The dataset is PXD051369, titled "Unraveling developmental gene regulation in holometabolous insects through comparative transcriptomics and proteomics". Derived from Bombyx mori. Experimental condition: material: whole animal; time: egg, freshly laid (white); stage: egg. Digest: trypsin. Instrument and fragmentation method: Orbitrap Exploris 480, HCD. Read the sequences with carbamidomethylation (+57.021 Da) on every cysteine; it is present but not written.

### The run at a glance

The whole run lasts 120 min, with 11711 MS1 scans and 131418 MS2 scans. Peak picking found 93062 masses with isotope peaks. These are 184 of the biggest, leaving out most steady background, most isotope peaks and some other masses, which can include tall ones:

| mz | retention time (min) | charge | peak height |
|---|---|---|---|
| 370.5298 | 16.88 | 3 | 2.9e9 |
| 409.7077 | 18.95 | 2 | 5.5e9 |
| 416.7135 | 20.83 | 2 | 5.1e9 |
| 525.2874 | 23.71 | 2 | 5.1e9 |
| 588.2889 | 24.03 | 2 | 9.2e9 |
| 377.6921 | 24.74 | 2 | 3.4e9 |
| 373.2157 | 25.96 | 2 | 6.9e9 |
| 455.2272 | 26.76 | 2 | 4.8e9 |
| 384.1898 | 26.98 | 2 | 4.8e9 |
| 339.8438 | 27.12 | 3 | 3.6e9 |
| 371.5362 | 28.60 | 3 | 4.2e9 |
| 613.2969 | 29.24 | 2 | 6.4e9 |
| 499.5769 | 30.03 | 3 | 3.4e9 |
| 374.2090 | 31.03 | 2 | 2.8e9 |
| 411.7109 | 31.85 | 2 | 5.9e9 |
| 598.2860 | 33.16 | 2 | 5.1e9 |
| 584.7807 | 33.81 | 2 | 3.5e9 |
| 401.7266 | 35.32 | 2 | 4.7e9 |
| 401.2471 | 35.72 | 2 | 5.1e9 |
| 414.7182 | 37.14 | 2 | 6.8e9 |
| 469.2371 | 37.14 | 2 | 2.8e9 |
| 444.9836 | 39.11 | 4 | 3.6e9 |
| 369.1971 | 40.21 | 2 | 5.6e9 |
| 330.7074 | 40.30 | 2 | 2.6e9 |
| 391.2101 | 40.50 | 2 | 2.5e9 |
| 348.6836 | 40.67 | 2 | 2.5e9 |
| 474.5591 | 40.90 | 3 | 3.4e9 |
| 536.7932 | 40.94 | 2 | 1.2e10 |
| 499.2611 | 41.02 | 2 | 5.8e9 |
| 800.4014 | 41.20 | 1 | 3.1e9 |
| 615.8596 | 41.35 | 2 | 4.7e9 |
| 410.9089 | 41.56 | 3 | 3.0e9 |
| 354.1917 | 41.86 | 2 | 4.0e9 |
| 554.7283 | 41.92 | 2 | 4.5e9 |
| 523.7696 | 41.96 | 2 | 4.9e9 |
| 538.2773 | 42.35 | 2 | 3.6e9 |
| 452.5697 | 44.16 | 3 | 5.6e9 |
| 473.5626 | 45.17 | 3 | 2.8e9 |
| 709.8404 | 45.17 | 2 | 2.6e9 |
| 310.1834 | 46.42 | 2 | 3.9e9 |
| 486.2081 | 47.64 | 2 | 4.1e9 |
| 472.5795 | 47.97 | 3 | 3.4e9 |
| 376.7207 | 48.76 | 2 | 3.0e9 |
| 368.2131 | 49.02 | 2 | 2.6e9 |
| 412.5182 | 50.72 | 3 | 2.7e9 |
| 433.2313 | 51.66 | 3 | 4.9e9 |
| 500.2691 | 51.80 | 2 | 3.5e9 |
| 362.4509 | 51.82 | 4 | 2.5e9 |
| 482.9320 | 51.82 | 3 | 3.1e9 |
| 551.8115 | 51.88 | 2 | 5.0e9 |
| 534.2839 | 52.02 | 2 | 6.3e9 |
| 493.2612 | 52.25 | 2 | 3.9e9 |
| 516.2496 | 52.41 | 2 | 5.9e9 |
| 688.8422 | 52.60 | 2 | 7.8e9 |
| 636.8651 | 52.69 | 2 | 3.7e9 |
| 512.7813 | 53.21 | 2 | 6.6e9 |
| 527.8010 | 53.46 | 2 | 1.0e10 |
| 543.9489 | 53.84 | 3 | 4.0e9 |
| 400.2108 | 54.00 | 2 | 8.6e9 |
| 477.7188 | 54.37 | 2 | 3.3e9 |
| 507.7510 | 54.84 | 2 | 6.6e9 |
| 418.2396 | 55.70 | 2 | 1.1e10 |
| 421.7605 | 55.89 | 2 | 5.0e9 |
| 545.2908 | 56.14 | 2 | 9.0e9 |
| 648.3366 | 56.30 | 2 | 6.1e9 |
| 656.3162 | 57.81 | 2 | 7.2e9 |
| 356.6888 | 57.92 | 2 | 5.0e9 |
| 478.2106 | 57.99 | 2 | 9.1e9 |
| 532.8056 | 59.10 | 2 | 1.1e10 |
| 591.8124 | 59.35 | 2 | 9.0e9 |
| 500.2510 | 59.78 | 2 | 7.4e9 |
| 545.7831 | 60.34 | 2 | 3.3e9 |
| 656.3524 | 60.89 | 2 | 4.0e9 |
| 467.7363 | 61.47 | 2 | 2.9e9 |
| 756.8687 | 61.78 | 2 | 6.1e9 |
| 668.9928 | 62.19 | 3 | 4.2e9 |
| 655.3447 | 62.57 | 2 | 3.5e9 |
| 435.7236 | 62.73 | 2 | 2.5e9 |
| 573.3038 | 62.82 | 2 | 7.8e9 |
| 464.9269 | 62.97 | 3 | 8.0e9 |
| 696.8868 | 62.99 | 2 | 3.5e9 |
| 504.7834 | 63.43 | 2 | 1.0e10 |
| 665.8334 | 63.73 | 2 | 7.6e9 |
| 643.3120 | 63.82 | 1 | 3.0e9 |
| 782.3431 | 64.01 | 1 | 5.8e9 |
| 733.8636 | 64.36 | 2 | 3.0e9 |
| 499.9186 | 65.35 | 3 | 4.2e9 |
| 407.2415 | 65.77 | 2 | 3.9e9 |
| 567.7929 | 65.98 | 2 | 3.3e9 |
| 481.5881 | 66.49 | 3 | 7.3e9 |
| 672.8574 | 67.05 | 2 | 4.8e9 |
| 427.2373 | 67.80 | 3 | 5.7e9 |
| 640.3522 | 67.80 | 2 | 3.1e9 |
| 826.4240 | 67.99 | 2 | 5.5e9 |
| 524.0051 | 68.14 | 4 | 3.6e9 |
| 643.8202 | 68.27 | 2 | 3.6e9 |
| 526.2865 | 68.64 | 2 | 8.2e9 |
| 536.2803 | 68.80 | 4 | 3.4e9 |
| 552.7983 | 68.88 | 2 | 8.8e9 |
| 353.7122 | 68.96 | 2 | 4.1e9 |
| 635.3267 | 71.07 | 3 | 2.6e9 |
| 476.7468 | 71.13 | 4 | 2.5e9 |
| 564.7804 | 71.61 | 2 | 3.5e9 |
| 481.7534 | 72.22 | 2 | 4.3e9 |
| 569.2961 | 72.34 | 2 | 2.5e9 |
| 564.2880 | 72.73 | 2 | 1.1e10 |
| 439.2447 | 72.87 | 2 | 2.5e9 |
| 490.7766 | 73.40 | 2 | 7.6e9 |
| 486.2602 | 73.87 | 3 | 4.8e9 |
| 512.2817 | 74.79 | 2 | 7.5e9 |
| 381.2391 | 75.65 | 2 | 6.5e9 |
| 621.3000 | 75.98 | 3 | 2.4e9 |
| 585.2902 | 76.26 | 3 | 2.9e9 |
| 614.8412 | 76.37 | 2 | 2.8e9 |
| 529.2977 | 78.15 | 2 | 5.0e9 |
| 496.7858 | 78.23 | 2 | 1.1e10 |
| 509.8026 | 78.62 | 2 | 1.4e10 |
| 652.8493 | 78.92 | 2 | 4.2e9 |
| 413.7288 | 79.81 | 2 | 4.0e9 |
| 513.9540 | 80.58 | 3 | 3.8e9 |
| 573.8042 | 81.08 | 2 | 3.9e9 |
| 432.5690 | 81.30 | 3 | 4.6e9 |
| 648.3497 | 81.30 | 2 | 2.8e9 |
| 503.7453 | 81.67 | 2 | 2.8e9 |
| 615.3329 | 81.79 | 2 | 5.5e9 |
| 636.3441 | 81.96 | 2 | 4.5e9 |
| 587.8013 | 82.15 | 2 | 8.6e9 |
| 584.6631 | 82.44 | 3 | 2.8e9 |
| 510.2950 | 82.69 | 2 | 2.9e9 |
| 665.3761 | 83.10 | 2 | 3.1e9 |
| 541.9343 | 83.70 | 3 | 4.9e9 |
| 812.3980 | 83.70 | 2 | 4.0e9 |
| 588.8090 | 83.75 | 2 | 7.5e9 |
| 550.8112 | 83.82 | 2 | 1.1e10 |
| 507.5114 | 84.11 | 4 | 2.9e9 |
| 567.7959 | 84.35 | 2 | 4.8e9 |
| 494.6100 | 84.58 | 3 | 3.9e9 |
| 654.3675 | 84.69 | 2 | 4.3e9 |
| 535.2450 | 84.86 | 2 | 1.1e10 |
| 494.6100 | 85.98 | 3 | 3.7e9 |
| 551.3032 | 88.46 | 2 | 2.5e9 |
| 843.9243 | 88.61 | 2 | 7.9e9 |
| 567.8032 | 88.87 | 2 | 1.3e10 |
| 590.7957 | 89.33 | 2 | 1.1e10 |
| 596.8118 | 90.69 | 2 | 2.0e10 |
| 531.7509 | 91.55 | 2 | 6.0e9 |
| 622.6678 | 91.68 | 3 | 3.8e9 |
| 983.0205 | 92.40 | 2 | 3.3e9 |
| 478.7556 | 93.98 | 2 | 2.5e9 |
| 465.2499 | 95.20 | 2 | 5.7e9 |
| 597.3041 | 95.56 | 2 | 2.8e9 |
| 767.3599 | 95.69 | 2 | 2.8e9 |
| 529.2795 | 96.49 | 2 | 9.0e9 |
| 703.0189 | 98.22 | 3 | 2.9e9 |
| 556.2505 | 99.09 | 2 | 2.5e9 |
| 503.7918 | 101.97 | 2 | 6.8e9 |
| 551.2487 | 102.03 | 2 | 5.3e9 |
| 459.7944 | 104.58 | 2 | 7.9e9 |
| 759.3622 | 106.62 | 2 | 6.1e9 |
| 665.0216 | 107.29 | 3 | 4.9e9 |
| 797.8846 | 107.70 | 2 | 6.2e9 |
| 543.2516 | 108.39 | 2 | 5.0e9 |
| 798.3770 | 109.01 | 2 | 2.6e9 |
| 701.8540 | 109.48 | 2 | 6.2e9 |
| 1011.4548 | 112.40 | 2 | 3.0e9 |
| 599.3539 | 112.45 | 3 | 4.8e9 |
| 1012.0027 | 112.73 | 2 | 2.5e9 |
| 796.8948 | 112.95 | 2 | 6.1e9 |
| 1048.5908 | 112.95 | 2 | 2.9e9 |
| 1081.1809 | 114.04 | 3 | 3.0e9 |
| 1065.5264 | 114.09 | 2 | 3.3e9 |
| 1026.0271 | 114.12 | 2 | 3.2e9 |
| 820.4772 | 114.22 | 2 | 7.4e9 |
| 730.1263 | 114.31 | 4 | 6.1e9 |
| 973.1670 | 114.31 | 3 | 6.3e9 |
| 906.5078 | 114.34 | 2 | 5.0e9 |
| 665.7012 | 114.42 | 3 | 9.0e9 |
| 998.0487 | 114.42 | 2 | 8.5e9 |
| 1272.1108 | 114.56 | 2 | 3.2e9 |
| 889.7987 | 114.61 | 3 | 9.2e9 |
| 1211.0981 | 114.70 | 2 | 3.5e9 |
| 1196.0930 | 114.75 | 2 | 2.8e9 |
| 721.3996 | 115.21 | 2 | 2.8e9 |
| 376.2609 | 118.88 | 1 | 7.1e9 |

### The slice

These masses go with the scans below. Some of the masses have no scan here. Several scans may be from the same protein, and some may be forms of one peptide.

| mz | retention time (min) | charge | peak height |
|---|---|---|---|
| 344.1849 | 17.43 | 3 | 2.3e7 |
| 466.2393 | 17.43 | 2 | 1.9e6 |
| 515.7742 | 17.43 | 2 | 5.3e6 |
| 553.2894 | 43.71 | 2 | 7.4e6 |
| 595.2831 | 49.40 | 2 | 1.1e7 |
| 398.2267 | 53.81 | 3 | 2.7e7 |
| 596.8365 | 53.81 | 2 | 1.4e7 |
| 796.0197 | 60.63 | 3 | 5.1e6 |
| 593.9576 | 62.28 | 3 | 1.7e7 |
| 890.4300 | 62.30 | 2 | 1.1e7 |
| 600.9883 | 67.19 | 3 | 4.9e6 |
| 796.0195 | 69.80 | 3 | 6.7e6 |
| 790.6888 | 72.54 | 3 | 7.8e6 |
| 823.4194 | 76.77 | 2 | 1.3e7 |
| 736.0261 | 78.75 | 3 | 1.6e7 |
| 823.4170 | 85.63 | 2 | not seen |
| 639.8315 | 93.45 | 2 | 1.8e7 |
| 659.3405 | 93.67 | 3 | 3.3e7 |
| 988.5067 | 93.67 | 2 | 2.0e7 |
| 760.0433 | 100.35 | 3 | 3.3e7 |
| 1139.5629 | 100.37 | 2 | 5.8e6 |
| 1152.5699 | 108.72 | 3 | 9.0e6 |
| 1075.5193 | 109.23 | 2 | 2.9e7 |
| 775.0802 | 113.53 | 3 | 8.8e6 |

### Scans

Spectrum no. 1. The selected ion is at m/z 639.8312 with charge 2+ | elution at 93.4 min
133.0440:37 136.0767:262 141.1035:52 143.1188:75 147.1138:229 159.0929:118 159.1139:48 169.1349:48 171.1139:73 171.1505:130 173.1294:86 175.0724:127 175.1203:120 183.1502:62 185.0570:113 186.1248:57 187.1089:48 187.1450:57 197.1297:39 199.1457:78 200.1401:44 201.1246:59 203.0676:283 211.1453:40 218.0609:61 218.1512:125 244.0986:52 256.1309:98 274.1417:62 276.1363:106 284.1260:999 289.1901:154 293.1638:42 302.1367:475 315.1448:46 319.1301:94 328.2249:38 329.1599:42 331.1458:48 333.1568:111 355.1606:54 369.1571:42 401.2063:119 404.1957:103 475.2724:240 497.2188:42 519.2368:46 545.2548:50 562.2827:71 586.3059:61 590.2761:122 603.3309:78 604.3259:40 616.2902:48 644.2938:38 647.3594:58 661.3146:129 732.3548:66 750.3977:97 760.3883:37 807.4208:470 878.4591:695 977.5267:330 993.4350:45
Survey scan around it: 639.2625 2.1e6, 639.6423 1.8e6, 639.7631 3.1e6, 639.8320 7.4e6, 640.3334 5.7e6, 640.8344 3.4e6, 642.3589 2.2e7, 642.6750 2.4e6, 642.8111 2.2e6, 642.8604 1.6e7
First choice: DSVVAGFQWAAK 99%
Source protein: Translation elongation factor 2 (tef2, Q1HPK6)
Ion assignments: {"143.1188": "internal VA-28", "147.1138": "y1", "159.0929": "immonium W", "159.1139": "internal SV-28", "171.1139": "internal VA", "171.1505": "internal VV-28", "175.0724": "a2", "185.0570": "b2-18", "187.1089": "internal SV", "199.1457": "internal VV", "200.1401": "y2-18", "201.1246": "y2-17", "203.0676": "b2", "218.1512": "y2", "274.1417": "a3", "276.1363": "internal FQ", "284.1260": "b3-18", "289.1901": "y3", "302.1367": "b3", "315.1448": "internal QW", "333.1568": "internal GFQ", "401.2063": "b4", "404.1957": "internal AGFQ", "475.2724": "y4", "519.2368": "internal GFQW", "586.3059": "y5-17", "603.3309": "y5", "750.3977": "y6", "807.4208": "y7", "878.4591": "y8", "977.5267": "y9"}

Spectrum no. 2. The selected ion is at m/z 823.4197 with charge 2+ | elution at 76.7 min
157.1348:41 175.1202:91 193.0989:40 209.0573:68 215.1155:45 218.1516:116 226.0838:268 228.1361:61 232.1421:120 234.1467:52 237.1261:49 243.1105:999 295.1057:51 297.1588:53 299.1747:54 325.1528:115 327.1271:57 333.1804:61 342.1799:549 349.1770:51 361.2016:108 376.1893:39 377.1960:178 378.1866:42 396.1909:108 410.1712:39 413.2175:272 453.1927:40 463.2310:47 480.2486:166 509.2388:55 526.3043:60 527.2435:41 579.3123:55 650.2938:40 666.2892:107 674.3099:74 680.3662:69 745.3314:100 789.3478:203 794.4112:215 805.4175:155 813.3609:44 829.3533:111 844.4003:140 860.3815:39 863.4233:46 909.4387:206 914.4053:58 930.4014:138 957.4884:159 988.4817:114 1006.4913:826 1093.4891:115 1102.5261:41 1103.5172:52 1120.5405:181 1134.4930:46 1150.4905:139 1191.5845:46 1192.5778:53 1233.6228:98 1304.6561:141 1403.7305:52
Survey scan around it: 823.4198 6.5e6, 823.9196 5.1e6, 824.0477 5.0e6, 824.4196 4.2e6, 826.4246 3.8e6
First choice: NQVALNPN[Deamidated]NTVFDAK 95%
Source protein: Heat shock protein 70 (A0A8R2M8B5)
Ion assignments: {"215.1155": "a2", "218.1516": "y2", "226.0838": "b2-17", "228.1361": "internal QV", "243.1105": "b2", "299.1747": "internal QVA", "325.1528": "b3-17", "333.1804": "y3", "342.1799": "b3", "396.1909": "b4-17", "413.2175": "b4", "480.2486": "y4", "526.3043": "b5", "579.3123": "y5", "680.3662": "y6", "794.4112": "y7", "909.4387": "y8", "988.4817": "y9-18", "1006.4913": "y9", "1102.5261": "y10-18", "1103.5172": "y10-17", "1120.5405": "y10", "1233.6228": "y11", "1304.6561": "y12", "1403.7305": "y13"}

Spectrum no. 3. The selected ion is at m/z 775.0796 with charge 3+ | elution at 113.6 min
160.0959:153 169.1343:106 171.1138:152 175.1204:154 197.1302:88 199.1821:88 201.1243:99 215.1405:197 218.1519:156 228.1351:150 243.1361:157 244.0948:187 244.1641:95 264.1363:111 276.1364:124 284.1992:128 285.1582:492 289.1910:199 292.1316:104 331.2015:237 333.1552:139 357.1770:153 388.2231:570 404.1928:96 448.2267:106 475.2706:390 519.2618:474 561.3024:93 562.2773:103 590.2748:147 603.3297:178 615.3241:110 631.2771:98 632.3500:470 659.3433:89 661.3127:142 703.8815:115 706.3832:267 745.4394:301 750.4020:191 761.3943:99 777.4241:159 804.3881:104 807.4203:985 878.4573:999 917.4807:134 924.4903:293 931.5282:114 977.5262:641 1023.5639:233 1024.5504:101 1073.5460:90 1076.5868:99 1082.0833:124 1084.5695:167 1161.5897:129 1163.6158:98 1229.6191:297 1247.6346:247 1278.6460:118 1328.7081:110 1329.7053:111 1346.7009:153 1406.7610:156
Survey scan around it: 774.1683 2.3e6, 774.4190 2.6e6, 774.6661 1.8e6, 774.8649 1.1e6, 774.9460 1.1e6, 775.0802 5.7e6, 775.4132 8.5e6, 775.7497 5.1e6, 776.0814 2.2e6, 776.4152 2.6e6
Against scan 1, this peptide measures about 1044.57 Da heavier. Recurring here: that scan's y2, y3, y4, y5, y6, y7, y8 and y9. Moved by the same mass: that scan's b2 to 1247.6346 (b11 here), b3 to 1346.7009 (b12 here).
First choice: GVQYLNEIKDSVVAGFQWAAK 99%
Source protein: Translation elongation factor 2 (tef2, Q1HPK6)
Ion assignments: {"171.1138": "internal VA", "201.1243": "y2-17", "215.1405": "internal EI-28", "218.1519": "y2", "228.1351": "internal VQ", "243.1361": "internal EI", "244.0948": "internal NE", "264.1363": "internal QY-28", "276.1364": "internal FQ", "285.1582": "b3", "289.1910": "y3", "292.1316": "internal QY", "333.1552": "internal GFQ", "357.1770": "internal LNE", "404.1928": "internal AGFQ", "448.2267": "b4", "475.2706": "y4", "519.2618": "internal QYLN", "561.3024": "b5", "603.3297": "y5", "615.3241": "b11-18^2", "703.8815": "y13^2", "750.4020": "y6", "804.3881": "b7", "807.4203": "y7", "878.4573": "y8", "917.4807": "b8", "977.5262": "y9", "1076.5868": "y10", "1163.6158": "y11", "1229.6191": "b11-18", "1247.6346": "b11", "1278.6460": "y12", "1328.7081": "b12-18", "1329.7053": "b12-18 13C", "1346.7009": "b12", "1406.7610": "y13"}

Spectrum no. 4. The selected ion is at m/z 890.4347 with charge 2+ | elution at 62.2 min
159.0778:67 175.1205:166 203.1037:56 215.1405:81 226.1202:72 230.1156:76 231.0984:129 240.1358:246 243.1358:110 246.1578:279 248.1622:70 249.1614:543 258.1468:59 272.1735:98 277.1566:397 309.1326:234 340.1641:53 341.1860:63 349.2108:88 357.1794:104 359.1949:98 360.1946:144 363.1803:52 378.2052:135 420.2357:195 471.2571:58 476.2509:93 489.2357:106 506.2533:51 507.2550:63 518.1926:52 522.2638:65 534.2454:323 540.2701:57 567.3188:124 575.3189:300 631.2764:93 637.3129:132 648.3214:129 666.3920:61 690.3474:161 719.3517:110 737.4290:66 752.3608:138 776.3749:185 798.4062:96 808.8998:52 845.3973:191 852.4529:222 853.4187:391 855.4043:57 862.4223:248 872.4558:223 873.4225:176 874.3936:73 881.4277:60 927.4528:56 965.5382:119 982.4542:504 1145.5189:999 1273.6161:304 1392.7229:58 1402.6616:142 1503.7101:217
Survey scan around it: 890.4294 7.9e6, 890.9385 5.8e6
First choice: YLTEKYEYDVTEAR 99%
Source protein: Translation elongation factor 2 (tef2, Q1HPK6)
Ion assignments: {"175.1205": "y1", "203.1037": "internal TE-28", "215.1405": "internal LT", "231.0984": "internal TE", "240.1358": "internal EK-18", "246.1578": "y2", "249.1614": "a2", "258.1468": "internal EK", "277.1566": "b2", "341.1860": "internal TEK-18", "359.1949": "internal TEK", "360.1946": "b3-18", "378.2052": "b3", "476.2509": "y4", "489.2357": "b4-18", "522.2638": "internal TEKY", "575.3189": "y5", "637.3129": "y10^2", "690.3474": "y6", "752.3608": "y12^2", "798.4062": "b6", "808.8998": "y13^2", "853.4187": "y7", "881.4277": "prec-18^2", "927.4528": "b7", "982.4542": "y8", "1145.5189": "y9", "1273.6161": "y10", "1402.6616": "y11", "1503.7101": "y12"}

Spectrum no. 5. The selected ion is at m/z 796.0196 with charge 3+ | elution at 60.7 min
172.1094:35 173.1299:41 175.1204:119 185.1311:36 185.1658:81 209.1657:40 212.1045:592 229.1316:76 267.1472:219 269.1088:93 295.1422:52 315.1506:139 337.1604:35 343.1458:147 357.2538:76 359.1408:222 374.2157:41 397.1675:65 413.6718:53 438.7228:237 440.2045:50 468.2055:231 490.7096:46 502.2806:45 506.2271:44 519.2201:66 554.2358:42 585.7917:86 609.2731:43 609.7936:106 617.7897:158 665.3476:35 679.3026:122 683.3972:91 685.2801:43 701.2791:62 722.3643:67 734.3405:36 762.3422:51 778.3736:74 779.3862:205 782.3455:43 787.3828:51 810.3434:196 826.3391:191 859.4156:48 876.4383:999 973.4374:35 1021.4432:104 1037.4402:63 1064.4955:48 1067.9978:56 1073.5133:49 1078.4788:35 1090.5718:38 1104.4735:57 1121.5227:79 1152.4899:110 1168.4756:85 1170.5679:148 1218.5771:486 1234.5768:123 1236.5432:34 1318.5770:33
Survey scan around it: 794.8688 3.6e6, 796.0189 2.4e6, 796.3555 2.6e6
First choice: MHGAAPGGM[Oxidation]PGGMPGGMPGGYQQAR 98%
Source protein: a variant or close relative of Heat shock protein 70 (A0A8R2M8B5)
Ion assignments: {"175.1204": "y1", "212.1045": "internal PGG", "229.1316": "y2-17", "269.1088": "b2", "343.1458": "internal PGGM", "359.1408": "internal PGGM[Oxidation]", "374.2157": "y3", "397.1675": "b4", "413.6718": "b9^2", "438.7228": "y8^2", "468.2055": "b5", "490.7096": "b11^2", "502.2806": "y4", "519.2201": "b12^2", "609.7936": "y12^2", "665.3476": "y5", "679.3026": "b8", "722.3643": "y6", "762.3422": "b9-64", "779.3862": "y7", "826.3391": "b9", "859.4156": "y8-17", "876.4383": "y8", "973.4374": "b12-64", "1037.4402": "b12", "1064.4955": "y10", "1104.4735": "b13-64", "1121.5227": "y11", "1168.4756": "b13", "1218.5771": "y12"}

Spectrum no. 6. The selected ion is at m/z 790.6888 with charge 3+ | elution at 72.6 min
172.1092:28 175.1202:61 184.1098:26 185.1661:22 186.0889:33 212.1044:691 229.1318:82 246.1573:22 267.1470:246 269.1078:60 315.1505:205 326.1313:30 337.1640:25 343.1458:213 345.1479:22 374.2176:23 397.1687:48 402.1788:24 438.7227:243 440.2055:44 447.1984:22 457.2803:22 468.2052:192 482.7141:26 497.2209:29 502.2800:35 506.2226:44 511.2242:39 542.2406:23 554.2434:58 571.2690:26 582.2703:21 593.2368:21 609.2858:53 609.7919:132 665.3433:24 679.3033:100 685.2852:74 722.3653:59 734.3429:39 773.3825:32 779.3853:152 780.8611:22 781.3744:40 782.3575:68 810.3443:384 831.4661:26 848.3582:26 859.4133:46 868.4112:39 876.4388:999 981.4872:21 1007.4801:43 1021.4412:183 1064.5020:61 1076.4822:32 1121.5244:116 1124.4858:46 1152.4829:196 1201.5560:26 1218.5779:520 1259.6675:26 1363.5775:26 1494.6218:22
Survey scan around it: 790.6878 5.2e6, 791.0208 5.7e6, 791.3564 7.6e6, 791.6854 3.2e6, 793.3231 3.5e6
Compared with scan 5, the neutral mass is about 15.99 Da lighter. Shared peaks include that scan's y6, y7, y8, y8^2, y10, y11, y12 and y12^2. Shifted by that mass, divided by the ion's charge: that scan's b9 to 810.3443, b11^2 to 482.7141, b12 to 1021.4412, b12^2 to 511.2242, b13 to 1152.4829.
First choice: MHGAAPGGMPGGMPGGMPGGYQQAR 99%
Source protein: a variant or close relative of Heat shock protein 70 (A0A8R2M8B5)
Ion assignments: {"175.1202": "y1", "212.1044": "internal PGG", "229.1318": "y2-17", "246.1573": "y2", "269.1078": "b2", "326.1313": "b3", "337.1640": "internal HGAA", "343.1458": "internal PGGM", "374.2176": "y3", "397.1687": "b4", "438.7227": "y8^2", "468.2052": "b5", "482.7141": "b11^2", "497.2209": "internal PGGMPG", "502.2800": "y4", "511.2242": "b12^2", "609.7919": "y12^2", "665.3433": "y5", "679.3033": "b8", "722.3653": "y6", "779.3853": "y7", "780.8611": "y16^2", "810.3443": "b9", "859.4133": "y8-17", "876.4388": "y8", "1007.4801": "y9", "1021.4412": "b12", "1064.5020": "y10", "1121.5244": "y11", "1124.4858": "a13", "1152.4829": "b13", "1201.5560": "y12-17", "1218.5779": "y12", "1363.5775": "b16", "1494.6218": "b17"}

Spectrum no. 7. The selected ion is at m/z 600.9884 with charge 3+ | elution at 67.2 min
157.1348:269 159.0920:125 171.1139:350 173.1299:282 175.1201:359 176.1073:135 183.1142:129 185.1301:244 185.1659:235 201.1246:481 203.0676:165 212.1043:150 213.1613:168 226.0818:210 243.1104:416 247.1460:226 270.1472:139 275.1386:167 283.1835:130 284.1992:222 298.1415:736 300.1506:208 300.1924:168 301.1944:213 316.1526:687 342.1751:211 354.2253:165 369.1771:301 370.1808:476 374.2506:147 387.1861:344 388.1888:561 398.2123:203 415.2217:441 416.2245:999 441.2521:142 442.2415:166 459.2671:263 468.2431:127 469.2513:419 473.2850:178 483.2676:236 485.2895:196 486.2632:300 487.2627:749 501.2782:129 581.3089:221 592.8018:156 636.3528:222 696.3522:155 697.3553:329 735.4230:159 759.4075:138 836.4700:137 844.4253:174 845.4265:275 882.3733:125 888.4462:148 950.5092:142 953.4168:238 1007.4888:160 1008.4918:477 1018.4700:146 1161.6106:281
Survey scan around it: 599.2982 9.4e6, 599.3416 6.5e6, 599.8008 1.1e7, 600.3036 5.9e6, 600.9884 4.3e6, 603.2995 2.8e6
Compared with scan 2, this peptide measures about 155.12 Da heavier. The peaks in common include scan 2's b2 and b3. Moved by the same mass: that scan's y9 to 1161.6106 (y10 here).
First choice: NQVALNPNNTVFDAKR 90%
Source protein: Heat shock protein 70 (A0A8R2M8B5)
Ion assignments: {"175.1201": "y1", "226.0818": "b2-17", "243.1104": "b2", "342.1751": "b3", "374.2506": "y3", "487.2627": "y13^3", "581.3089": "y10^2", "636.3528": "y5", "735.4230": "y6", "836.4700": "y7", "950.5092": "y8", "1161.6106": "y10"}

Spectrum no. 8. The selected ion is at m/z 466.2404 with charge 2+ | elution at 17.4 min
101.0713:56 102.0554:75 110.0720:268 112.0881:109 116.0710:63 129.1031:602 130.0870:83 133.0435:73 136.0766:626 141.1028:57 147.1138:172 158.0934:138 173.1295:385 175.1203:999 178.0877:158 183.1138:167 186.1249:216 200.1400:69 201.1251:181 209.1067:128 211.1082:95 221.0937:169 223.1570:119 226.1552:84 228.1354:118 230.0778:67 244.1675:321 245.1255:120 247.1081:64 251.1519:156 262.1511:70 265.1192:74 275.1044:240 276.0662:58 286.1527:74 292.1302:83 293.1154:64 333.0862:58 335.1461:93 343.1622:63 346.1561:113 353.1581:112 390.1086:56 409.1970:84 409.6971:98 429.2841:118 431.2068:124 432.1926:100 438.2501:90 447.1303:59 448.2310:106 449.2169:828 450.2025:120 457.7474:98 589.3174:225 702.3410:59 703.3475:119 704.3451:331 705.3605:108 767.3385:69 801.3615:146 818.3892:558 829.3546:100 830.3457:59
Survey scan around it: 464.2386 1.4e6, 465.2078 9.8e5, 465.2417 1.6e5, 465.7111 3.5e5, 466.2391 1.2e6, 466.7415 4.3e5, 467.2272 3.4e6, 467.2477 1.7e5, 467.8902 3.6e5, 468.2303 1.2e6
First choice: INDCGKPK 99%
Source protein: Heat shock protein 70 (A0A8R2M8B5)
Ion assignments: {"129.1031": "y1-18", "130.0870": "y1-17", "133.0435": "immonium C(cam)", "147.1138": "y1", "200.1400": "a2", "211.1082": "b2-17", "226.1552": "y2-18", "228.1354": "b2", "244.1675": "y2", "333.0862": "internal DCG", "343.1622": "b3", "346.1561": "internal CGK", "390.1086": "internal NDC", "409.6971": "y7^2", "429.2841": "y4", "447.1303": "internal NDCG", "589.3174": "y5", "704.3451": "y6", "801.3615": "y7-17", "818.3892": "y7"}

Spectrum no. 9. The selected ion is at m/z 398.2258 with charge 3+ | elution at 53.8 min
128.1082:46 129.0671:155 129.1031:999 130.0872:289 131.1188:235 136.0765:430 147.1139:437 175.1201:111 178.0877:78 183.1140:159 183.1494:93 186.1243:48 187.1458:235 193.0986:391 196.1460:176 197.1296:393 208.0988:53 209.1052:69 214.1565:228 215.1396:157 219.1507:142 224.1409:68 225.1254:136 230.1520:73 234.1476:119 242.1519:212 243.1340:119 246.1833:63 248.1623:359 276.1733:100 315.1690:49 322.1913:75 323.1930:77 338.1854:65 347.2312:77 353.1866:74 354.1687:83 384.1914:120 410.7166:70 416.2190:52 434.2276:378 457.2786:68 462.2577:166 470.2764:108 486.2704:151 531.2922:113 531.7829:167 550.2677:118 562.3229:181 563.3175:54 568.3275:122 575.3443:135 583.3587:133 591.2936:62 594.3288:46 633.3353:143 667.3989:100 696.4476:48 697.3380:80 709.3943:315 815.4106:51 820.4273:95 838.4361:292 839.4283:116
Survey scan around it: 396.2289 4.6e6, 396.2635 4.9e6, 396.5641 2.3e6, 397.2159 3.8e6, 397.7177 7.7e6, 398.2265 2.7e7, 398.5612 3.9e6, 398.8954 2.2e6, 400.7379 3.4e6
First choice: IQIEFKGETK 99%
Source protein: Heat shock protein 70 (A0A8R2M8B5)
Ion assignments: {"129.1031": "y1-18", "130.0872": "y1-17", "147.1139": "y1", "209.1052": "y4-17^2", "214.1565": "a2", "224.1409": "b2-18", "225.1254": "b2-17", "230.1520": "y2-18", "242.1519": "b2", "248.1623": "y2", "410.7166": "y7-18^2", "416.2190": "y4-18", "434.2276": "y4", "531.2922": "y9-18^2", "531.7829": "y9-17^2", "562.3229": "y5", "709.3943": "y6", "820.4273": "y7-18", "838.4361": "y7"}
Probably mixed in: QVSSPLLSHVK [z=3] - y2 246.1833, b3 315.1690, y4 470.2764, y5 583.3587, y6 696.4476

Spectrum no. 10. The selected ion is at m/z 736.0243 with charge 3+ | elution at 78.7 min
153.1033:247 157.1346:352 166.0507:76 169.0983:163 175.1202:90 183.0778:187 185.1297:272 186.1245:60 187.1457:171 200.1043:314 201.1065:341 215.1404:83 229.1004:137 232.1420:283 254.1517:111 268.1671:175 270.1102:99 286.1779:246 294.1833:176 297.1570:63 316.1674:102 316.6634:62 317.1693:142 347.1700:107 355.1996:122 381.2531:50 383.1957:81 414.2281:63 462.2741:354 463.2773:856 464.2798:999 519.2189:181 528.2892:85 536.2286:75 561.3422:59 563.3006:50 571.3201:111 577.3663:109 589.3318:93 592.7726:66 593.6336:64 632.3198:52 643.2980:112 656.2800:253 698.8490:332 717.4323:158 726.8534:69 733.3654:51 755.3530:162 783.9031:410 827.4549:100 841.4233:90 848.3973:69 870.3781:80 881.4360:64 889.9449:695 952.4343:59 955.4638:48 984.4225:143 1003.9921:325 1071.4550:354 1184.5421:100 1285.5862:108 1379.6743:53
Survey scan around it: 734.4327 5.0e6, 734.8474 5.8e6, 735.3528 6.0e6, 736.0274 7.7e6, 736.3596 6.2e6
First choice: AQPMPDGLPEDIDEGRVNPR 90%
Source protein: Translation elongation factor 2 (tef2, Q1HPK6)
Ion assignments: {"175.1202": "y1", "183.0778": "b2-17", "200.1043": "b2", "268.1671": "internal GLP", "270.1102": "internal PDG", "297.1570": "b3", "383.1957": "internal PDGL", "414.2281": "y7^2", "528.2892": "y9^2", "698.8490": "y12^2", "783.9031": "y14^2", "827.4549": "y7", "841.4233": "y15^2", "881.4360": "y16-17^2", "889.9449": "y16^2", "955.4638": "y17^2", "1003.9921": "y18^2", "1379.6743": "y12-17"}

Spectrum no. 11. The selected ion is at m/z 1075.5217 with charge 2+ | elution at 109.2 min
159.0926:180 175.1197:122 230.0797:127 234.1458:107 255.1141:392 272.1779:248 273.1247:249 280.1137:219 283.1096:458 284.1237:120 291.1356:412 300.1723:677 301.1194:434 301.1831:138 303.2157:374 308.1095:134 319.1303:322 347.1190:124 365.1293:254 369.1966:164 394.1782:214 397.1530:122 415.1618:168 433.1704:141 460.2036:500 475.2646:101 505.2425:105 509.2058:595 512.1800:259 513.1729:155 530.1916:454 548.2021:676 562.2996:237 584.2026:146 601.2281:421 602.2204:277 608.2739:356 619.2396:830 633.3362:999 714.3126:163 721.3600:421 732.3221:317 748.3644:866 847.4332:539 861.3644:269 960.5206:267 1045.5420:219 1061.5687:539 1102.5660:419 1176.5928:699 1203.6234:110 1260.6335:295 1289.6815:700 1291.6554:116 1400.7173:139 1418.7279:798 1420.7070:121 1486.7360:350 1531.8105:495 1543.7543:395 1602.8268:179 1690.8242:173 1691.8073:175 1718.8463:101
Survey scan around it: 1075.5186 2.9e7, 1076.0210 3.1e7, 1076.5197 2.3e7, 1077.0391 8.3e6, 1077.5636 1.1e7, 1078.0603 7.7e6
First choice: IWCFGPEGTGPNILVDCSK 90%
Source protein: Translation elongation factor 2 (tef2, Q1HPK6)
Ion assignments: {"159.0926": "immonium W", "234.1458": "y2", "272.1779": "a2", "284.1237": "internal GPE", "300.1723": "b2", "365.1293": "internal CFG", "394.1782": "y3", "460.2036": "b3", "509.2058": "y4", "608.2739": "y5", "721.3600": "y6", "1045.5420": "y9", "1102.5660": "y10", "1260.6335": "y12", "1486.7360": "y14", "1543.7543": "y15", "1690.8242": "y16"}

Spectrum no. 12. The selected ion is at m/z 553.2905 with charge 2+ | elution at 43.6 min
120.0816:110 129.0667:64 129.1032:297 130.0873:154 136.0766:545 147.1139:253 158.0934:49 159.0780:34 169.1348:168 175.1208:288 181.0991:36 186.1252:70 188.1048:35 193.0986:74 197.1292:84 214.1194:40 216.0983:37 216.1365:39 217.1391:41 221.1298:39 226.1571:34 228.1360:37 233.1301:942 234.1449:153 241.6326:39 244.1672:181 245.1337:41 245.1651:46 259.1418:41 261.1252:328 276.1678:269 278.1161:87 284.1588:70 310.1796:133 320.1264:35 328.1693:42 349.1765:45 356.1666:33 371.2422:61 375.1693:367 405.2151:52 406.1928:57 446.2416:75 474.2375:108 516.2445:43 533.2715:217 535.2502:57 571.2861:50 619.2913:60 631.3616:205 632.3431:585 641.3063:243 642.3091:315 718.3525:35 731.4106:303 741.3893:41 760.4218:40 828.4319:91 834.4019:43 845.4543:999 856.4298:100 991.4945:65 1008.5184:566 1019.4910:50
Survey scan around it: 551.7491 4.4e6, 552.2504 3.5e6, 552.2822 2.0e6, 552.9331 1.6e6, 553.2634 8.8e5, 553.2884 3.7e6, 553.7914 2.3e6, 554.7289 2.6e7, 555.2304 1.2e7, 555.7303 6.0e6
First choice: PYNVVQETR 99%
Source protein: Translation elongation factor 2 (tef2, Q1HPK6)
Ion assignments: {"136.0766": "immonium Y", "158.0934": "y1-17", "175.1208": "y1", "186.1252": "internal NV-28", "214.1194": "internal NV", "228.1360": "internal VQ", "233.1301": "a2", "259.1418": "y2-17", "261.1252": "b2", "276.1678": "y2", "278.1161": "internal YN", "375.1693": "b3", "405.2151": "y3", "446.2416": "a4", "474.2375": "b4", "516.2445": "y4-17", "533.2715": "y4", "632.3431": "y5", "731.4106": "y6", "828.4319": "y7-17", "845.4543": "y7", "991.4945": "y8-17", "1008.5184": "y8"}

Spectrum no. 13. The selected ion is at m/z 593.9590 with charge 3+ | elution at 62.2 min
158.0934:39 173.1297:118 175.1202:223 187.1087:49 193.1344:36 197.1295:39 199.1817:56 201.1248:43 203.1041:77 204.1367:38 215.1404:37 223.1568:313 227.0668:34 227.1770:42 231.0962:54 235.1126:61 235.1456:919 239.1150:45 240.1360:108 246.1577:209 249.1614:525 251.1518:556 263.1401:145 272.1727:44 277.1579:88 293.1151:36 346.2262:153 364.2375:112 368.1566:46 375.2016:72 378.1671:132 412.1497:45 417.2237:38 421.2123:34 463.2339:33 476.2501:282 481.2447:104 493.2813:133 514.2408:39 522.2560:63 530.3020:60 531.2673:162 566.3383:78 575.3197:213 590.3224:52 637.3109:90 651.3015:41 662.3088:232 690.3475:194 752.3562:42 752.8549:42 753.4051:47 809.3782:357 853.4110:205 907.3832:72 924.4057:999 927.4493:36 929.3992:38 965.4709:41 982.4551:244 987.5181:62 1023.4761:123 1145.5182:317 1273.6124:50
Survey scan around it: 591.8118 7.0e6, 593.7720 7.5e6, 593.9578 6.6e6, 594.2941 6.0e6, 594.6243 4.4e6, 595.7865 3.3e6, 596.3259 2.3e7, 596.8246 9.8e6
The same neutral mass as scan 4, at another charge and at about the same time. The peaks in common include that scan's y5, y6, y7, y8, y9, y10, y10^2 and y12^2.
First choice: YLTEKYEYDVTEAR 99%
Source protein: Translation elongation factor 2 (tef2, Q1HPK6)
Ion assignments: {"158.0934": "y1-17", "175.1202": "y1", "246.1577": "y2", "249.1614": "a2", "277.1579": "b2", "375.2016": "y3", "378.1671": "internal YDV", "421.2123": "internal EKY", "476.2501": "y4", "522.2560": "internal TEKY", "575.3197": "y5", "637.3109": "y10^2", "690.3475": "y6", "752.3562": "y12^2", "752.8549": "y12^2 13C", "853.4110": "y7", "927.4493": "b7", "982.4551": "y8", "1145.5182": "y9", "1273.6124": "y10"}

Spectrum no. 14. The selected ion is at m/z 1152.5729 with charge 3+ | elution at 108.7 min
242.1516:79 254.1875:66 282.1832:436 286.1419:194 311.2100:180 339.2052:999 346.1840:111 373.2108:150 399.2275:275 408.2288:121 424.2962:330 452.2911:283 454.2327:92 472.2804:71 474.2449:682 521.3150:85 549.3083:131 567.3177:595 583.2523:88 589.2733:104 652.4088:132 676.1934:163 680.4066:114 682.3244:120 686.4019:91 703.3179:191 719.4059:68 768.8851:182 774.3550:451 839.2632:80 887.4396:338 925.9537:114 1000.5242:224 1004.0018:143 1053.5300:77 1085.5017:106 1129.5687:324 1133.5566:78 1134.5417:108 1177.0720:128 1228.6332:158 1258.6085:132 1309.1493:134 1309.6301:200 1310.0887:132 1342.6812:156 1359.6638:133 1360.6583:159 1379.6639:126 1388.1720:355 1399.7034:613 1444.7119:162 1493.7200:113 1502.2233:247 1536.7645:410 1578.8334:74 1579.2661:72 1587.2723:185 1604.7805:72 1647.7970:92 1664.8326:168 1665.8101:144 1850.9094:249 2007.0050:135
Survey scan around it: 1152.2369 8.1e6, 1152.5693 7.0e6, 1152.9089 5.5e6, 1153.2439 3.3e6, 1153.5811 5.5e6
First choice: PAIGIDLGTTYSCVGVWQHGNVEIIANDQGNR at M+1 99%
Source protein: Heat shock protein 70 (A0A8R2M8B5)
Ion assignments: {"242.1516": "internal AIG", "254.1875": "a3", "282.1832": "b3", "286.1419": "internal GID", "311.2100": "a4", "339.2052": "b4", "346.1840": "y3", "373.2108": "internal LGTT", "399.2275": "internal IGID", "424.2962": "a5", "452.2911": "b5", "474.2449": "y4", "549.3083": "b6-18", "567.3177": "b6", "589.2733": "y5", "652.4088": "a7", "680.4066": "b7", "703.3179": "y6", "719.4059": "b8-18", "768.8851": "y14^2", "774.3550": "y7", "887.4396": "y8", "925.9537": "y16^2", "1000.5242": "y9", "1004.0018": "y18^2", "1053.5300": "y19^2", "1129.5687": "y10", "1133.5566": "y20^2", "1177.0720": "y21^2", "1228.6332": "y11", "1258.6085": "y22^2", "1342.6812": "y12", "1359.6638": "y24^2", "1388.1720": "y25^2", "1399.7034": "y13", "1444.7119": "y26^2", "1493.7200": "y27-17^2", "1502.2233": "y27^2", "1536.7645": "y14", "1587.2723": "y29^2", "1647.7970": "y15-17", "1664.8326": "y15", "1850.9094": "y16", "2007.0050": "y18"}

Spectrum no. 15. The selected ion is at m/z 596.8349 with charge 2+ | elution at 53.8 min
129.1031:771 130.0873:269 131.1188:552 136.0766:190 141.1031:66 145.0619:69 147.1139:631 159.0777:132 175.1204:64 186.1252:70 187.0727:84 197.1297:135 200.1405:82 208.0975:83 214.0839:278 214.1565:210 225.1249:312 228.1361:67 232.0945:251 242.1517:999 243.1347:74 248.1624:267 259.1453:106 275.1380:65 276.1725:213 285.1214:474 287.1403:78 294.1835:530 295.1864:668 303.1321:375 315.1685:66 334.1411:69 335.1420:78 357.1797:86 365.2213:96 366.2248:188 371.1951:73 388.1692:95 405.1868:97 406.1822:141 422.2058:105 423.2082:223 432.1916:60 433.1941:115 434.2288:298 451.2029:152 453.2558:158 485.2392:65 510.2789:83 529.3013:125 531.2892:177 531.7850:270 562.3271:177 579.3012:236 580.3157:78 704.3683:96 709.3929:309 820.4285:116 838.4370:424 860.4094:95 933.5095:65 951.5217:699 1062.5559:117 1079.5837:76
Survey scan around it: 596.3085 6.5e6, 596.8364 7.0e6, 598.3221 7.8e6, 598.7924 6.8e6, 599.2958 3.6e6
The same neutral mass as scan 9, in a different charge state and at about the same time. Recurring here: scan 9's b2, y1, y2, y4, y5, y6 and y7.
First choice: IQIEFKGETK 99%
Source protein: Heat shock protein 70 (A0A8R2M8B5)
Ion assignments: {"129.1031": "y1-18", "130.0873": "y1-17", "147.1139": "y1", "159.0777": "internal GE-28", "186.1252": "internal KG", "187.0727": "internal GE", "214.1565": "a2", "225.1249": "b2-17", "242.1517": "b2", "243.1347": "internal IE", "248.1624": "y2", "276.1725": "internal FK", "315.1685": "internal KGE", "371.1951": "internal QIE", "434.2288": "y4", "531.2892": "y9-18^2", "531.7850": "y9-17^2", "562.3271": "y5", "709.3929": "y6", "820.4285": "y7-18", "838.4370": "y7", "933.5095": "y8-18", "951.5217": "y8", "1062.5559": "y9-17", "1079.5837": "y9"}

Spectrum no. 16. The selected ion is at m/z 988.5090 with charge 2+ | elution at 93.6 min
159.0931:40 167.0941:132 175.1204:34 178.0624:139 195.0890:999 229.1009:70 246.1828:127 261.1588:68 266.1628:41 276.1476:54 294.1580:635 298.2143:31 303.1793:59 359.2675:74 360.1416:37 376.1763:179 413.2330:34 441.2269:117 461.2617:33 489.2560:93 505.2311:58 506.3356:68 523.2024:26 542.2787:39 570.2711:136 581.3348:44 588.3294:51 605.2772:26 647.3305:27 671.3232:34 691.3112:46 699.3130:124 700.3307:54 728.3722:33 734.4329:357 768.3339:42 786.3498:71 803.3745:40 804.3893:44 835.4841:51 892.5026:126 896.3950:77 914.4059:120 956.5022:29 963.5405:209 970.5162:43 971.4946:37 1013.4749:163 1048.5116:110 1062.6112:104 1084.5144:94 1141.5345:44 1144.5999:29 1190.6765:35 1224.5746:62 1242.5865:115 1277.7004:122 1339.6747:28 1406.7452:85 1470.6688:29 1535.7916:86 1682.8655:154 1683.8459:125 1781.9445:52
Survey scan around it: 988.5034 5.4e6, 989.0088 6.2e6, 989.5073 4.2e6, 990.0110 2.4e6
First choice: GHVFEESQVAGTPMFIVK 99%
Source protein: Translation elongation factor 2 (tef2, Q1HPK6)
Ion assignments: {"167.0941": "a2", "195.0890": "b2", "229.1009": "internal PM", "246.1828": "y2", "266.1628": "a3", "276.1476": "b3-18", "294.1580": "b3", "359.2675": "y3", "413.2330": "a4", "441.2269": "b4", "489.2560": "internal PMFI", "505.2311": "internal VFEE", "506.3356": "y4", "542.2787": "a5", "570.2711": "b5", "588.3294": "internal PMFIV", "671.3232": "a6", "699.3130": "b6", "734.4329": "y6", "768.3339": "b7-18", "786.3498": "b7", "835.4841": "y7", "892.5026": "y8", "896.3950": "b8-18", "914.4059": "b8", "963.5405": "y9", "1013.4749": "b9", "1062.6112": "y10", "1084.5144": "b10", "1141.5345": "b11", "1190.6765": "y11", "1224.5746": "b12-18", "1242.5865": "b12", "1277.7004": "y12", "1406.7452": "y13", "1470.6688": "b14", "1535.7916": "y14", "1682.8655": "y15"}

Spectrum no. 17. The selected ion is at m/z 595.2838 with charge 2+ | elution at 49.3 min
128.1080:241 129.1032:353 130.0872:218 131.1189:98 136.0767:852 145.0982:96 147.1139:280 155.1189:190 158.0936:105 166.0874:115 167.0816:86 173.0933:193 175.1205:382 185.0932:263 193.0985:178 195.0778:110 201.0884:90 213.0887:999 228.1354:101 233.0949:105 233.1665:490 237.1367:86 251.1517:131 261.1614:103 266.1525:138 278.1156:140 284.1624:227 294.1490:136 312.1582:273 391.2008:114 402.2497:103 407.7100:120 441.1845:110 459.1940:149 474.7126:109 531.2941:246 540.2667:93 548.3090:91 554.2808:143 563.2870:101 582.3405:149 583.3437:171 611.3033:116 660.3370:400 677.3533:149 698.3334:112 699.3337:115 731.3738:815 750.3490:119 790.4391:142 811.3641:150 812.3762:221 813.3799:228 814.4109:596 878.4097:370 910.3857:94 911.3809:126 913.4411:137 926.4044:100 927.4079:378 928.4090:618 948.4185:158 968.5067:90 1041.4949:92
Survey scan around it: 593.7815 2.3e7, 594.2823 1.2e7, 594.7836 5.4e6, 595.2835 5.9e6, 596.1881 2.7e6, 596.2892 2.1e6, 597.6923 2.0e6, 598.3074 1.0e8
First choice: [Delta:H(2)C(2)]-EGVM[Oxidation]AEENLR 75%
Source protein: Translation elongation factor 2 (tef2, Q1HPK6), if the peptide is right
Ion assignments: {"158.0936": "y1-17", "175.1205": "y1", "185.0932": "a2", "195.0778": "b2-18", "213.0887": "b2", "284.1624": "a3", "294.1490": "b3-18", "312.1582": "b3", "402.2497": "y3", "441.1845": "b4-18", "459.1940": "b4", "531.2941": "y4", "563.2870": "prec-64^2", "660.3370": "y5", "731.3738": "y6", "814.4109": "y7-64", "878.4097": "y7"}

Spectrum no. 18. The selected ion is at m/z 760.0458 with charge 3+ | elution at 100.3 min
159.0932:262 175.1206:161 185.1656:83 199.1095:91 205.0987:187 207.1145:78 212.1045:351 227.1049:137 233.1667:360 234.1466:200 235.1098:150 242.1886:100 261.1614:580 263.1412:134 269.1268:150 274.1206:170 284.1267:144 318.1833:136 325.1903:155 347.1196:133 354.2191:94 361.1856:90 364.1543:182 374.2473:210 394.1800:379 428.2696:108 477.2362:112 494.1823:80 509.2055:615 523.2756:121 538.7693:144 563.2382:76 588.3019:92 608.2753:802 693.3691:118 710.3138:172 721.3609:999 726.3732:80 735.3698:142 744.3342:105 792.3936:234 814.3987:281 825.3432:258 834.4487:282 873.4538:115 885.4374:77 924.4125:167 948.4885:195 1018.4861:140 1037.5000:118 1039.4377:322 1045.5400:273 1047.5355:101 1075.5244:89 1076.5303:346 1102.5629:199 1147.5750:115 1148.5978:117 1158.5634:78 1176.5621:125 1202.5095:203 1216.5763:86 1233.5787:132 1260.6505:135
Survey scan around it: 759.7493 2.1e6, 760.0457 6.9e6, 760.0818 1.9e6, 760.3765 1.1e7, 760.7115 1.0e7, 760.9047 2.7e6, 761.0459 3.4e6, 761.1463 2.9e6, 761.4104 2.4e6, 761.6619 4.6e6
Against scan 11, this peptide measures about 128.09 Da heavier. Shared peaks include that scan's y2, y3, y4, y5, y6, y9 and y10. Shifted by that mass: that scan's b2 to 428.2696 (b3 here), b3 to 588.3019 (b4 here).
First choice: KIWCFGPEGTGPNILVDCSK 99%
Source protein: Translation elongation factor 2 (tef2, Q1HPK6)
Ion assignments: {"159.0932": "immonium W", "199.1095": "internal PE-28", "205.0987": "internal FG", "212.1045": "internal PN", "227.1049": "internal PE", "234.1466": "y2", "242.1886": "b2", "269.1268": "internal GPN", "284.1267": "internal GPE", "325.1903": "internal PNI", "347.1196": "internal WC", "361.1856": "y6^2", "394.1800": "y3", "428.2696": "b3", "509.2055": "y4", "523.2756": "y9^2", "588.3019": "b4", "608.2753": "y5", "721.3609": "y6", "735.3698": "b5", "792.3936": "b6", "834.4487": "y7", "948.4885": "y8", "1018.4861": "b8", "1045.5400": "y9", "1102.5629": "y10", "1176.5621": "b10", "1233.5787": "b11"}

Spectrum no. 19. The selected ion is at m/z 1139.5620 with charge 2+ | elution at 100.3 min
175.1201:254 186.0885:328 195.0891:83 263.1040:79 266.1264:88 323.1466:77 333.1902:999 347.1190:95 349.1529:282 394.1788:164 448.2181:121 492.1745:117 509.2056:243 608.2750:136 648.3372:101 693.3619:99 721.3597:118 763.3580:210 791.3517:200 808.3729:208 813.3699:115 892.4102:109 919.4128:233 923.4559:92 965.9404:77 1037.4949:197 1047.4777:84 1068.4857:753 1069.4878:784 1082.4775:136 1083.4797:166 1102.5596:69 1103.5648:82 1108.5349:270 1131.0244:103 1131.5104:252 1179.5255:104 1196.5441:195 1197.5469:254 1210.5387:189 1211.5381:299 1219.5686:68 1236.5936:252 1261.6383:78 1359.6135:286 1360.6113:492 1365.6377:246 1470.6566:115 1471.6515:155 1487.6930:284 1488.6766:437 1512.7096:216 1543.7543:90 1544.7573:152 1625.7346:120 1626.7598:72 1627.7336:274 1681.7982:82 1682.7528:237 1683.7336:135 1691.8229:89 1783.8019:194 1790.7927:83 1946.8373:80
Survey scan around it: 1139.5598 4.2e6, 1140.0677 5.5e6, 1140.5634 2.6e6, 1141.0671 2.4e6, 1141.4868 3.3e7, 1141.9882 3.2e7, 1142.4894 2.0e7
Same neutral mass as scan 18, at another charge and at about the same time. Shared peaks include scan 18's y3, y4, y5, y6 and y10.
First choice: KIWCFGPEGTGPNILVDCSK 90%
Source protein: Translation elongation factor 2 (tef2, Q1HPK6)
Ion assignments: {"394.1788": "y3", "492.1745": "y4-17", "509.2056": "y4", "608.2750": "y5", "721.3597": "y6", "1102.5596": "y10", "1103.5648": "y10 13C", "1543.7543": "y15", "1544.7573": "y15 13C"}

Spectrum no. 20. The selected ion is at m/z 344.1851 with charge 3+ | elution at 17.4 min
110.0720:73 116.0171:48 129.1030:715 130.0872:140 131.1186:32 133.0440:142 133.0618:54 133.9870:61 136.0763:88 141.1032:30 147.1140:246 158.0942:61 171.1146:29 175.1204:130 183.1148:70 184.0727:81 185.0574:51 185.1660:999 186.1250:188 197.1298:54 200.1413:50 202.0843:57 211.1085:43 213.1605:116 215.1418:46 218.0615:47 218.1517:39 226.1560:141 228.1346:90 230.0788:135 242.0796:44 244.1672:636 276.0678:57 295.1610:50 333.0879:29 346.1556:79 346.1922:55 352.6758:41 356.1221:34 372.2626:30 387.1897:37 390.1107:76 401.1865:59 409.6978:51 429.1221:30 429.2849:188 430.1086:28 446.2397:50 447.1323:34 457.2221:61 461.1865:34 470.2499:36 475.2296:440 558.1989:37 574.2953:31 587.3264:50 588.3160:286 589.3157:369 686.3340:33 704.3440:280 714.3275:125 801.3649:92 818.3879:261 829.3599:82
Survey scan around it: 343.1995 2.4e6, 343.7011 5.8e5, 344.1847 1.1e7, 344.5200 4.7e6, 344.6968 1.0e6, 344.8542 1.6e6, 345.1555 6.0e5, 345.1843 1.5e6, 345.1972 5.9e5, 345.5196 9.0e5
Against scan 8, the neutral mass is about 99.07 Da heavier. The two peak together, so the shorter may have broken off the longer in the ion source. The peaks in common include that scan's y1, y2, y4, y5, y6, y7 and y7^2.
First choice: VINDCGKPK 99%
Source protein: Heat shock protein 70 (A0A8R2M8B5)
Ion assignments: {"129.1030": "y1-18", "130.0872": "y1-17", "133.0440": "immonium C(cam)", "147.1140": "y1", "185.1660": "a2", "186.1250": "internal GK", "200.1413": "internal IN-28", "202.0843": "internal ND-28", "213.1605": "b2", "218.0615": "internal CG", "226.1560": "y2-18", "228.1346": "internal IN", "230.0788": "internal ND", "244.1672": "y2", "276.0678": "internal DC", "295.1610": "y5^2", "333.0879": "internal DCG", "346.1556": "internal CGK", "352.6758": "y6^2", "372.2626": "y3", "390.1107": "internal NDC", "401.1865": "y7-17^2", "409.6978": "y7^2", "429.2849": "y4", "447.1323": "internal NDCG", "461.1865": "internal DCGK", "589.3157": "y5", "686.3340": "y6-18", "704.3440": "y6", "801.3649": "y7-17", "818.3879": "y7"}

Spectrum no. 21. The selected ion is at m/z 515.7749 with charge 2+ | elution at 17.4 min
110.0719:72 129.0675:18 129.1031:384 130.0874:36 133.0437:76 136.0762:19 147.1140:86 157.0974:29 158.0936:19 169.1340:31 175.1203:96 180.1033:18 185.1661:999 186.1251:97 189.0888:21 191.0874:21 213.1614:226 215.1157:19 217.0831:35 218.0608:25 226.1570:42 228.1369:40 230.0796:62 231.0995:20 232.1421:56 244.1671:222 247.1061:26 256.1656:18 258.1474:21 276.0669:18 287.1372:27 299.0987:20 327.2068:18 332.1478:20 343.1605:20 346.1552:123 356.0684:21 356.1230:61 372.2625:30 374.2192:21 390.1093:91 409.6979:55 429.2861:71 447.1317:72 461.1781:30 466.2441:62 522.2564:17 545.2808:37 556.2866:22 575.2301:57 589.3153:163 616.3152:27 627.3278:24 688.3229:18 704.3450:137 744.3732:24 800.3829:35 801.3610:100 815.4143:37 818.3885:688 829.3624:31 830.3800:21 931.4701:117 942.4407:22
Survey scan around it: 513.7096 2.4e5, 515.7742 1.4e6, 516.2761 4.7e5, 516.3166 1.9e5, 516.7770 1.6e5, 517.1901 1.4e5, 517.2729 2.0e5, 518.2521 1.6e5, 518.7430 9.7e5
The same neutral mass as scan 20, in a different charge state and at about the same time. Recurring here: that scan's y1, y2, y3, y4, y5, y6, y7 and y7^2.
First choice: VINDCGKPK 99%
Source protein: Heat shock protein 70 (A0A8R2M8B5)
Ion assignments: {"129.1031": "y1-18", "130.0874": "y1-17", "133.0437": "immonium C(cam)", "147.1140": "y1", "185.1661": "a2", "186.1251": "internal GK", "213.1614": "b2", "218.0608": "internal CG", "226.1570": "y2-18", "228.1369": "internal IN", "230.0796": "internal ND", "244.1671": "y2", "276.0669": "internal DC", "327.2068": "b3", "346.1552": "internal CGK", "372.2625": "y3", "390.1093": "internal NDC", "409.6979": "y7^2", "429.2861": "y4", "447.1317": "internal NDCG", "466.2441": "y8^2", "589.3153": "y5", "704.3450": "y6", "800.3829": "y7-18", "801.3610": "y7-17", "818.3885": "y7", "931.4701": "y8"}

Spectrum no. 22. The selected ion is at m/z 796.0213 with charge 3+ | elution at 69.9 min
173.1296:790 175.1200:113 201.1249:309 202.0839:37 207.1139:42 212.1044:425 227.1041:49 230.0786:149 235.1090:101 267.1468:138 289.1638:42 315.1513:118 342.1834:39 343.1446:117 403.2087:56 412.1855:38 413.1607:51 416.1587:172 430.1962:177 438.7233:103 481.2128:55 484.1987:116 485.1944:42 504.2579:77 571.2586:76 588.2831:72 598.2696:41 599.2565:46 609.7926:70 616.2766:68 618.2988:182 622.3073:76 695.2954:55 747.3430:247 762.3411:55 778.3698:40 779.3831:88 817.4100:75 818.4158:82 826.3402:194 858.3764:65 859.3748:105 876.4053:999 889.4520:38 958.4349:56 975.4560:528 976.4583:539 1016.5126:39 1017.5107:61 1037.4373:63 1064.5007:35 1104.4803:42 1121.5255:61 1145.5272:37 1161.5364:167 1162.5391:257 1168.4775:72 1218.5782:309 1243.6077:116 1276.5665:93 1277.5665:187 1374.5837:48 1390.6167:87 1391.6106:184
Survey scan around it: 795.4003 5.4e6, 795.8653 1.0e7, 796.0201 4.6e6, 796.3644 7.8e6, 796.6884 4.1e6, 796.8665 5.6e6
Same precursor as scan 5, but 9 min later. A modification may sit on another residue here, which would move the fragments between the two sites. The peaks in common include scan 5's b13, y1, y7, y8^2, y10, y11, y12 and y12^2.
First choice: M[Oxidation]HGAAPGGMPGGMPGGMPGGYQQAR 90%
Source protein: a variant or close relative of Heat shock protein 70 (A0A8R2M8B5)
Ion assignments: {"175.1200": "y1", "413.1607": "b4", "438.7233": "y8^2", "484.1987": "b5", "609.7926": "y12^2", "695.2954": "b8", "762.3411": "b9-64", "779.3831": "y7", "826.3402": "b9", "1037.4373": "b12", "1064.5007": "y10", "1104.4803": "b13-64", "1121.5255": "y11", "1168.4775": "b13", "1218.5782": "y12"}
Probably mixed in: SINDWVEENTNNR [z=2] - b2 201.1249, y2 289.1638, y3 403.2087, b4 430.1962, y4 504.2579, b5 616.2766, y5 618.2988, y6 747.3430, y8 975.4560, y9 1161.5364, y10 1276.5665, y11 1390.6167

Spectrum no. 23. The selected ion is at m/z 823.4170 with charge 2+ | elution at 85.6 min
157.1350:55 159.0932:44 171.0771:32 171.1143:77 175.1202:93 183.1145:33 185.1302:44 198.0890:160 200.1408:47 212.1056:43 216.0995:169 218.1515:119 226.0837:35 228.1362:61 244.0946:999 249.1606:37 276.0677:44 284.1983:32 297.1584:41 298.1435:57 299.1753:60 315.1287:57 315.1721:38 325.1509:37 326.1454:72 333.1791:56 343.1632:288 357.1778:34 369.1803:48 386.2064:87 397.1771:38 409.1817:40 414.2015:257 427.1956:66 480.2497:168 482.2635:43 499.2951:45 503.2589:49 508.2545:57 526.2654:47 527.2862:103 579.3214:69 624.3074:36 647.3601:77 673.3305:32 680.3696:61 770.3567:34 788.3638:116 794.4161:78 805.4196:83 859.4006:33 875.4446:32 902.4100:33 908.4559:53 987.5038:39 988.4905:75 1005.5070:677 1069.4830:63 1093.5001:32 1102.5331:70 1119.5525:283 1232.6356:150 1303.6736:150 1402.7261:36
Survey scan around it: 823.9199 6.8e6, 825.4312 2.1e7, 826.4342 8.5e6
The same precursor as scan 2, but 9 min later. A modification may sit on another residue here, which would move the fragments between the two sites. The peaks in common include scan 2's y2, y3, y4, y5, y6 and y7.
First choice: N[Deamidated]QVALNPNNTVFDAK 75% / NQ[Deamidated]VALNPNNTVFDAK 25%
The fragments leave the site open.
Source protein: Heat shock protein 70 (A0A8R2M8B5)
Ion assignments (first sequence): {"157.1350": "internal AL-28", "171.1143": "internal VA", "185.1302": "internal AL", "200.1408": "y2-18", "212.1056": "internal NP", "216.0995": "a2", "218.1515": "y2", "226.0837": "b2-18", "228.1362": "internal QV", "244.0946": "b2", "284.1983": "internal VAL", "299.1753": "internal QVA", "315.1721": "a3", "325.1509": "b3-18", "326.1454": "internal NPN", "333.1791": "y3", "343.1632": "b3", "386.2064": "a4", "397.1771": "b4-17", "414.2015": "b4", "427.1956": "internal PNNT", "480.2497": "y4", "499.2951": "a5", "503.2589": "y9^2", "526.2654": "internal PNNTV", "527.2862": "b5", "579.3214": "y5", "624.3074": "b6-17", "673.3305": "internal PNNTVF", "680.3696": "y6", "794.4161": "y7", "908.4559": "y8", "987.5038": "y9-18", "1005.5070": "y9", "1102.5331": "y10-17", "1119.5525": "y10", "1232.6356": "y11", "1303.6736": "y12"}

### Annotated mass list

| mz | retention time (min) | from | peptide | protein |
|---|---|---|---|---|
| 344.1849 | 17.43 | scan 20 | VINDCGKPK | Heat shock protein 70 (A0A8R2M8B5) |
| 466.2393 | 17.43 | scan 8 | INDCGKPK | Heat shock protein 70 (A0A8R2M8B5) |
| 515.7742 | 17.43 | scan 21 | VINDCGKPK | Heat shock protein 70 (A0A8R2M8B5) |
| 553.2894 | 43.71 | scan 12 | PYNVVQETR | tef2 |
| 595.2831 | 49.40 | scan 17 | [Delta:H(2)C(2)]-EGVM[Oxidation]AEENLR (uncertain) | tef2, if the peptide is right |
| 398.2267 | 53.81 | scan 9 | IQIEFKGETK | Heat shock protein 70 (A0A8R2M8B5) |
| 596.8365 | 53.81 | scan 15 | IQIEFKGETK | Heat shock protein 70 (A0A8R2M8B5) |
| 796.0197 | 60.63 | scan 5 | MHGAAPGGM[Oxidation]PGGMPGGMPGGYQQAR | a variant or close relative of Heat shock protein 70 (A0A8R2M8B5) |
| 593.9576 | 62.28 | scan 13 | YLTEKYEYDVTEAR | tef2 |
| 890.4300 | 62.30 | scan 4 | YLTEKYEYDVTEAR | tef2 |
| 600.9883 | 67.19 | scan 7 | NQVALNPNNTVFDAKR | Heat shock protein 70 (A0A8R2M8B5) |
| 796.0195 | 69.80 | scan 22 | M[Oxidation]HGAAPGGMPGGMPGGMPGGYQQAR | a variant or close relative of Heat shock protein 70 (A0A8R2M8B5) |
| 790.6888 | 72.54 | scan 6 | MHGAAPGGMPGGMPGGMPGGYQQAR | a variant or close relative of Heat shock protein 70 (A0A8R2M8B5) |
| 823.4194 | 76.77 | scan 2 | NQVALNPN[Deamidated]NTVFDAK | Heat shock protein 70 (A0A8R2M8B5) |
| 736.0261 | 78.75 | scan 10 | AQPMPDGLPEDIDEGRVNPR | tef2 |
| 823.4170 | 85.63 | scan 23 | N[Deamidated]QVALNPNNTVFDAK (site uncertain) | Heat shock protein 70 (A0A8R2M8B5) |
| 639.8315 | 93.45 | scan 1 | DSVVAGFQWAAK | tef2 |
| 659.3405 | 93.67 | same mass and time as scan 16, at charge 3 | GHVFEESQVAGTPMFIVK | tef2 |
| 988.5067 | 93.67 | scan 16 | GHVFEESQVAGTPMFIVK | tef2 |
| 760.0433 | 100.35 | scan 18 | KIWCFGPEGTGPNILVDCSK | tef2 |
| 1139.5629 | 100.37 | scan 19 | KIWCFGPEGTGPNILVDCSK | tef2 |
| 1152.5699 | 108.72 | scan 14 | PAIGIDLGTTYSCVGVWQHGNVEIIANDQGNR at M+1 | Heat shock protein 70 (A0A8R2M8B5) |
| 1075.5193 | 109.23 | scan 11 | IWCFGPEGTGPNILVDCSK | tef2 |
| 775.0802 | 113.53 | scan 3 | GVQYLNEIKDSVVAGFQWAAK | tef2 |

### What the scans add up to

- Scans 1, 3, 4, 10, 11, 12, 13, 16, 18 and 19: 8 peptides of Translation elongation factor 2 (tef2, Q1HPK6). These scans cover residues 592-611, 620-674, 754-771 and 817-825 of its 844 residues. Scan 17 may belong here too.
- Scans 2, 5, 6, 7, 8, 9, 14, 15, 20, 21, 22 and 23: 7 peptides of Heat shock protein 70 (A0A8R2M8B5) or of its close relatives.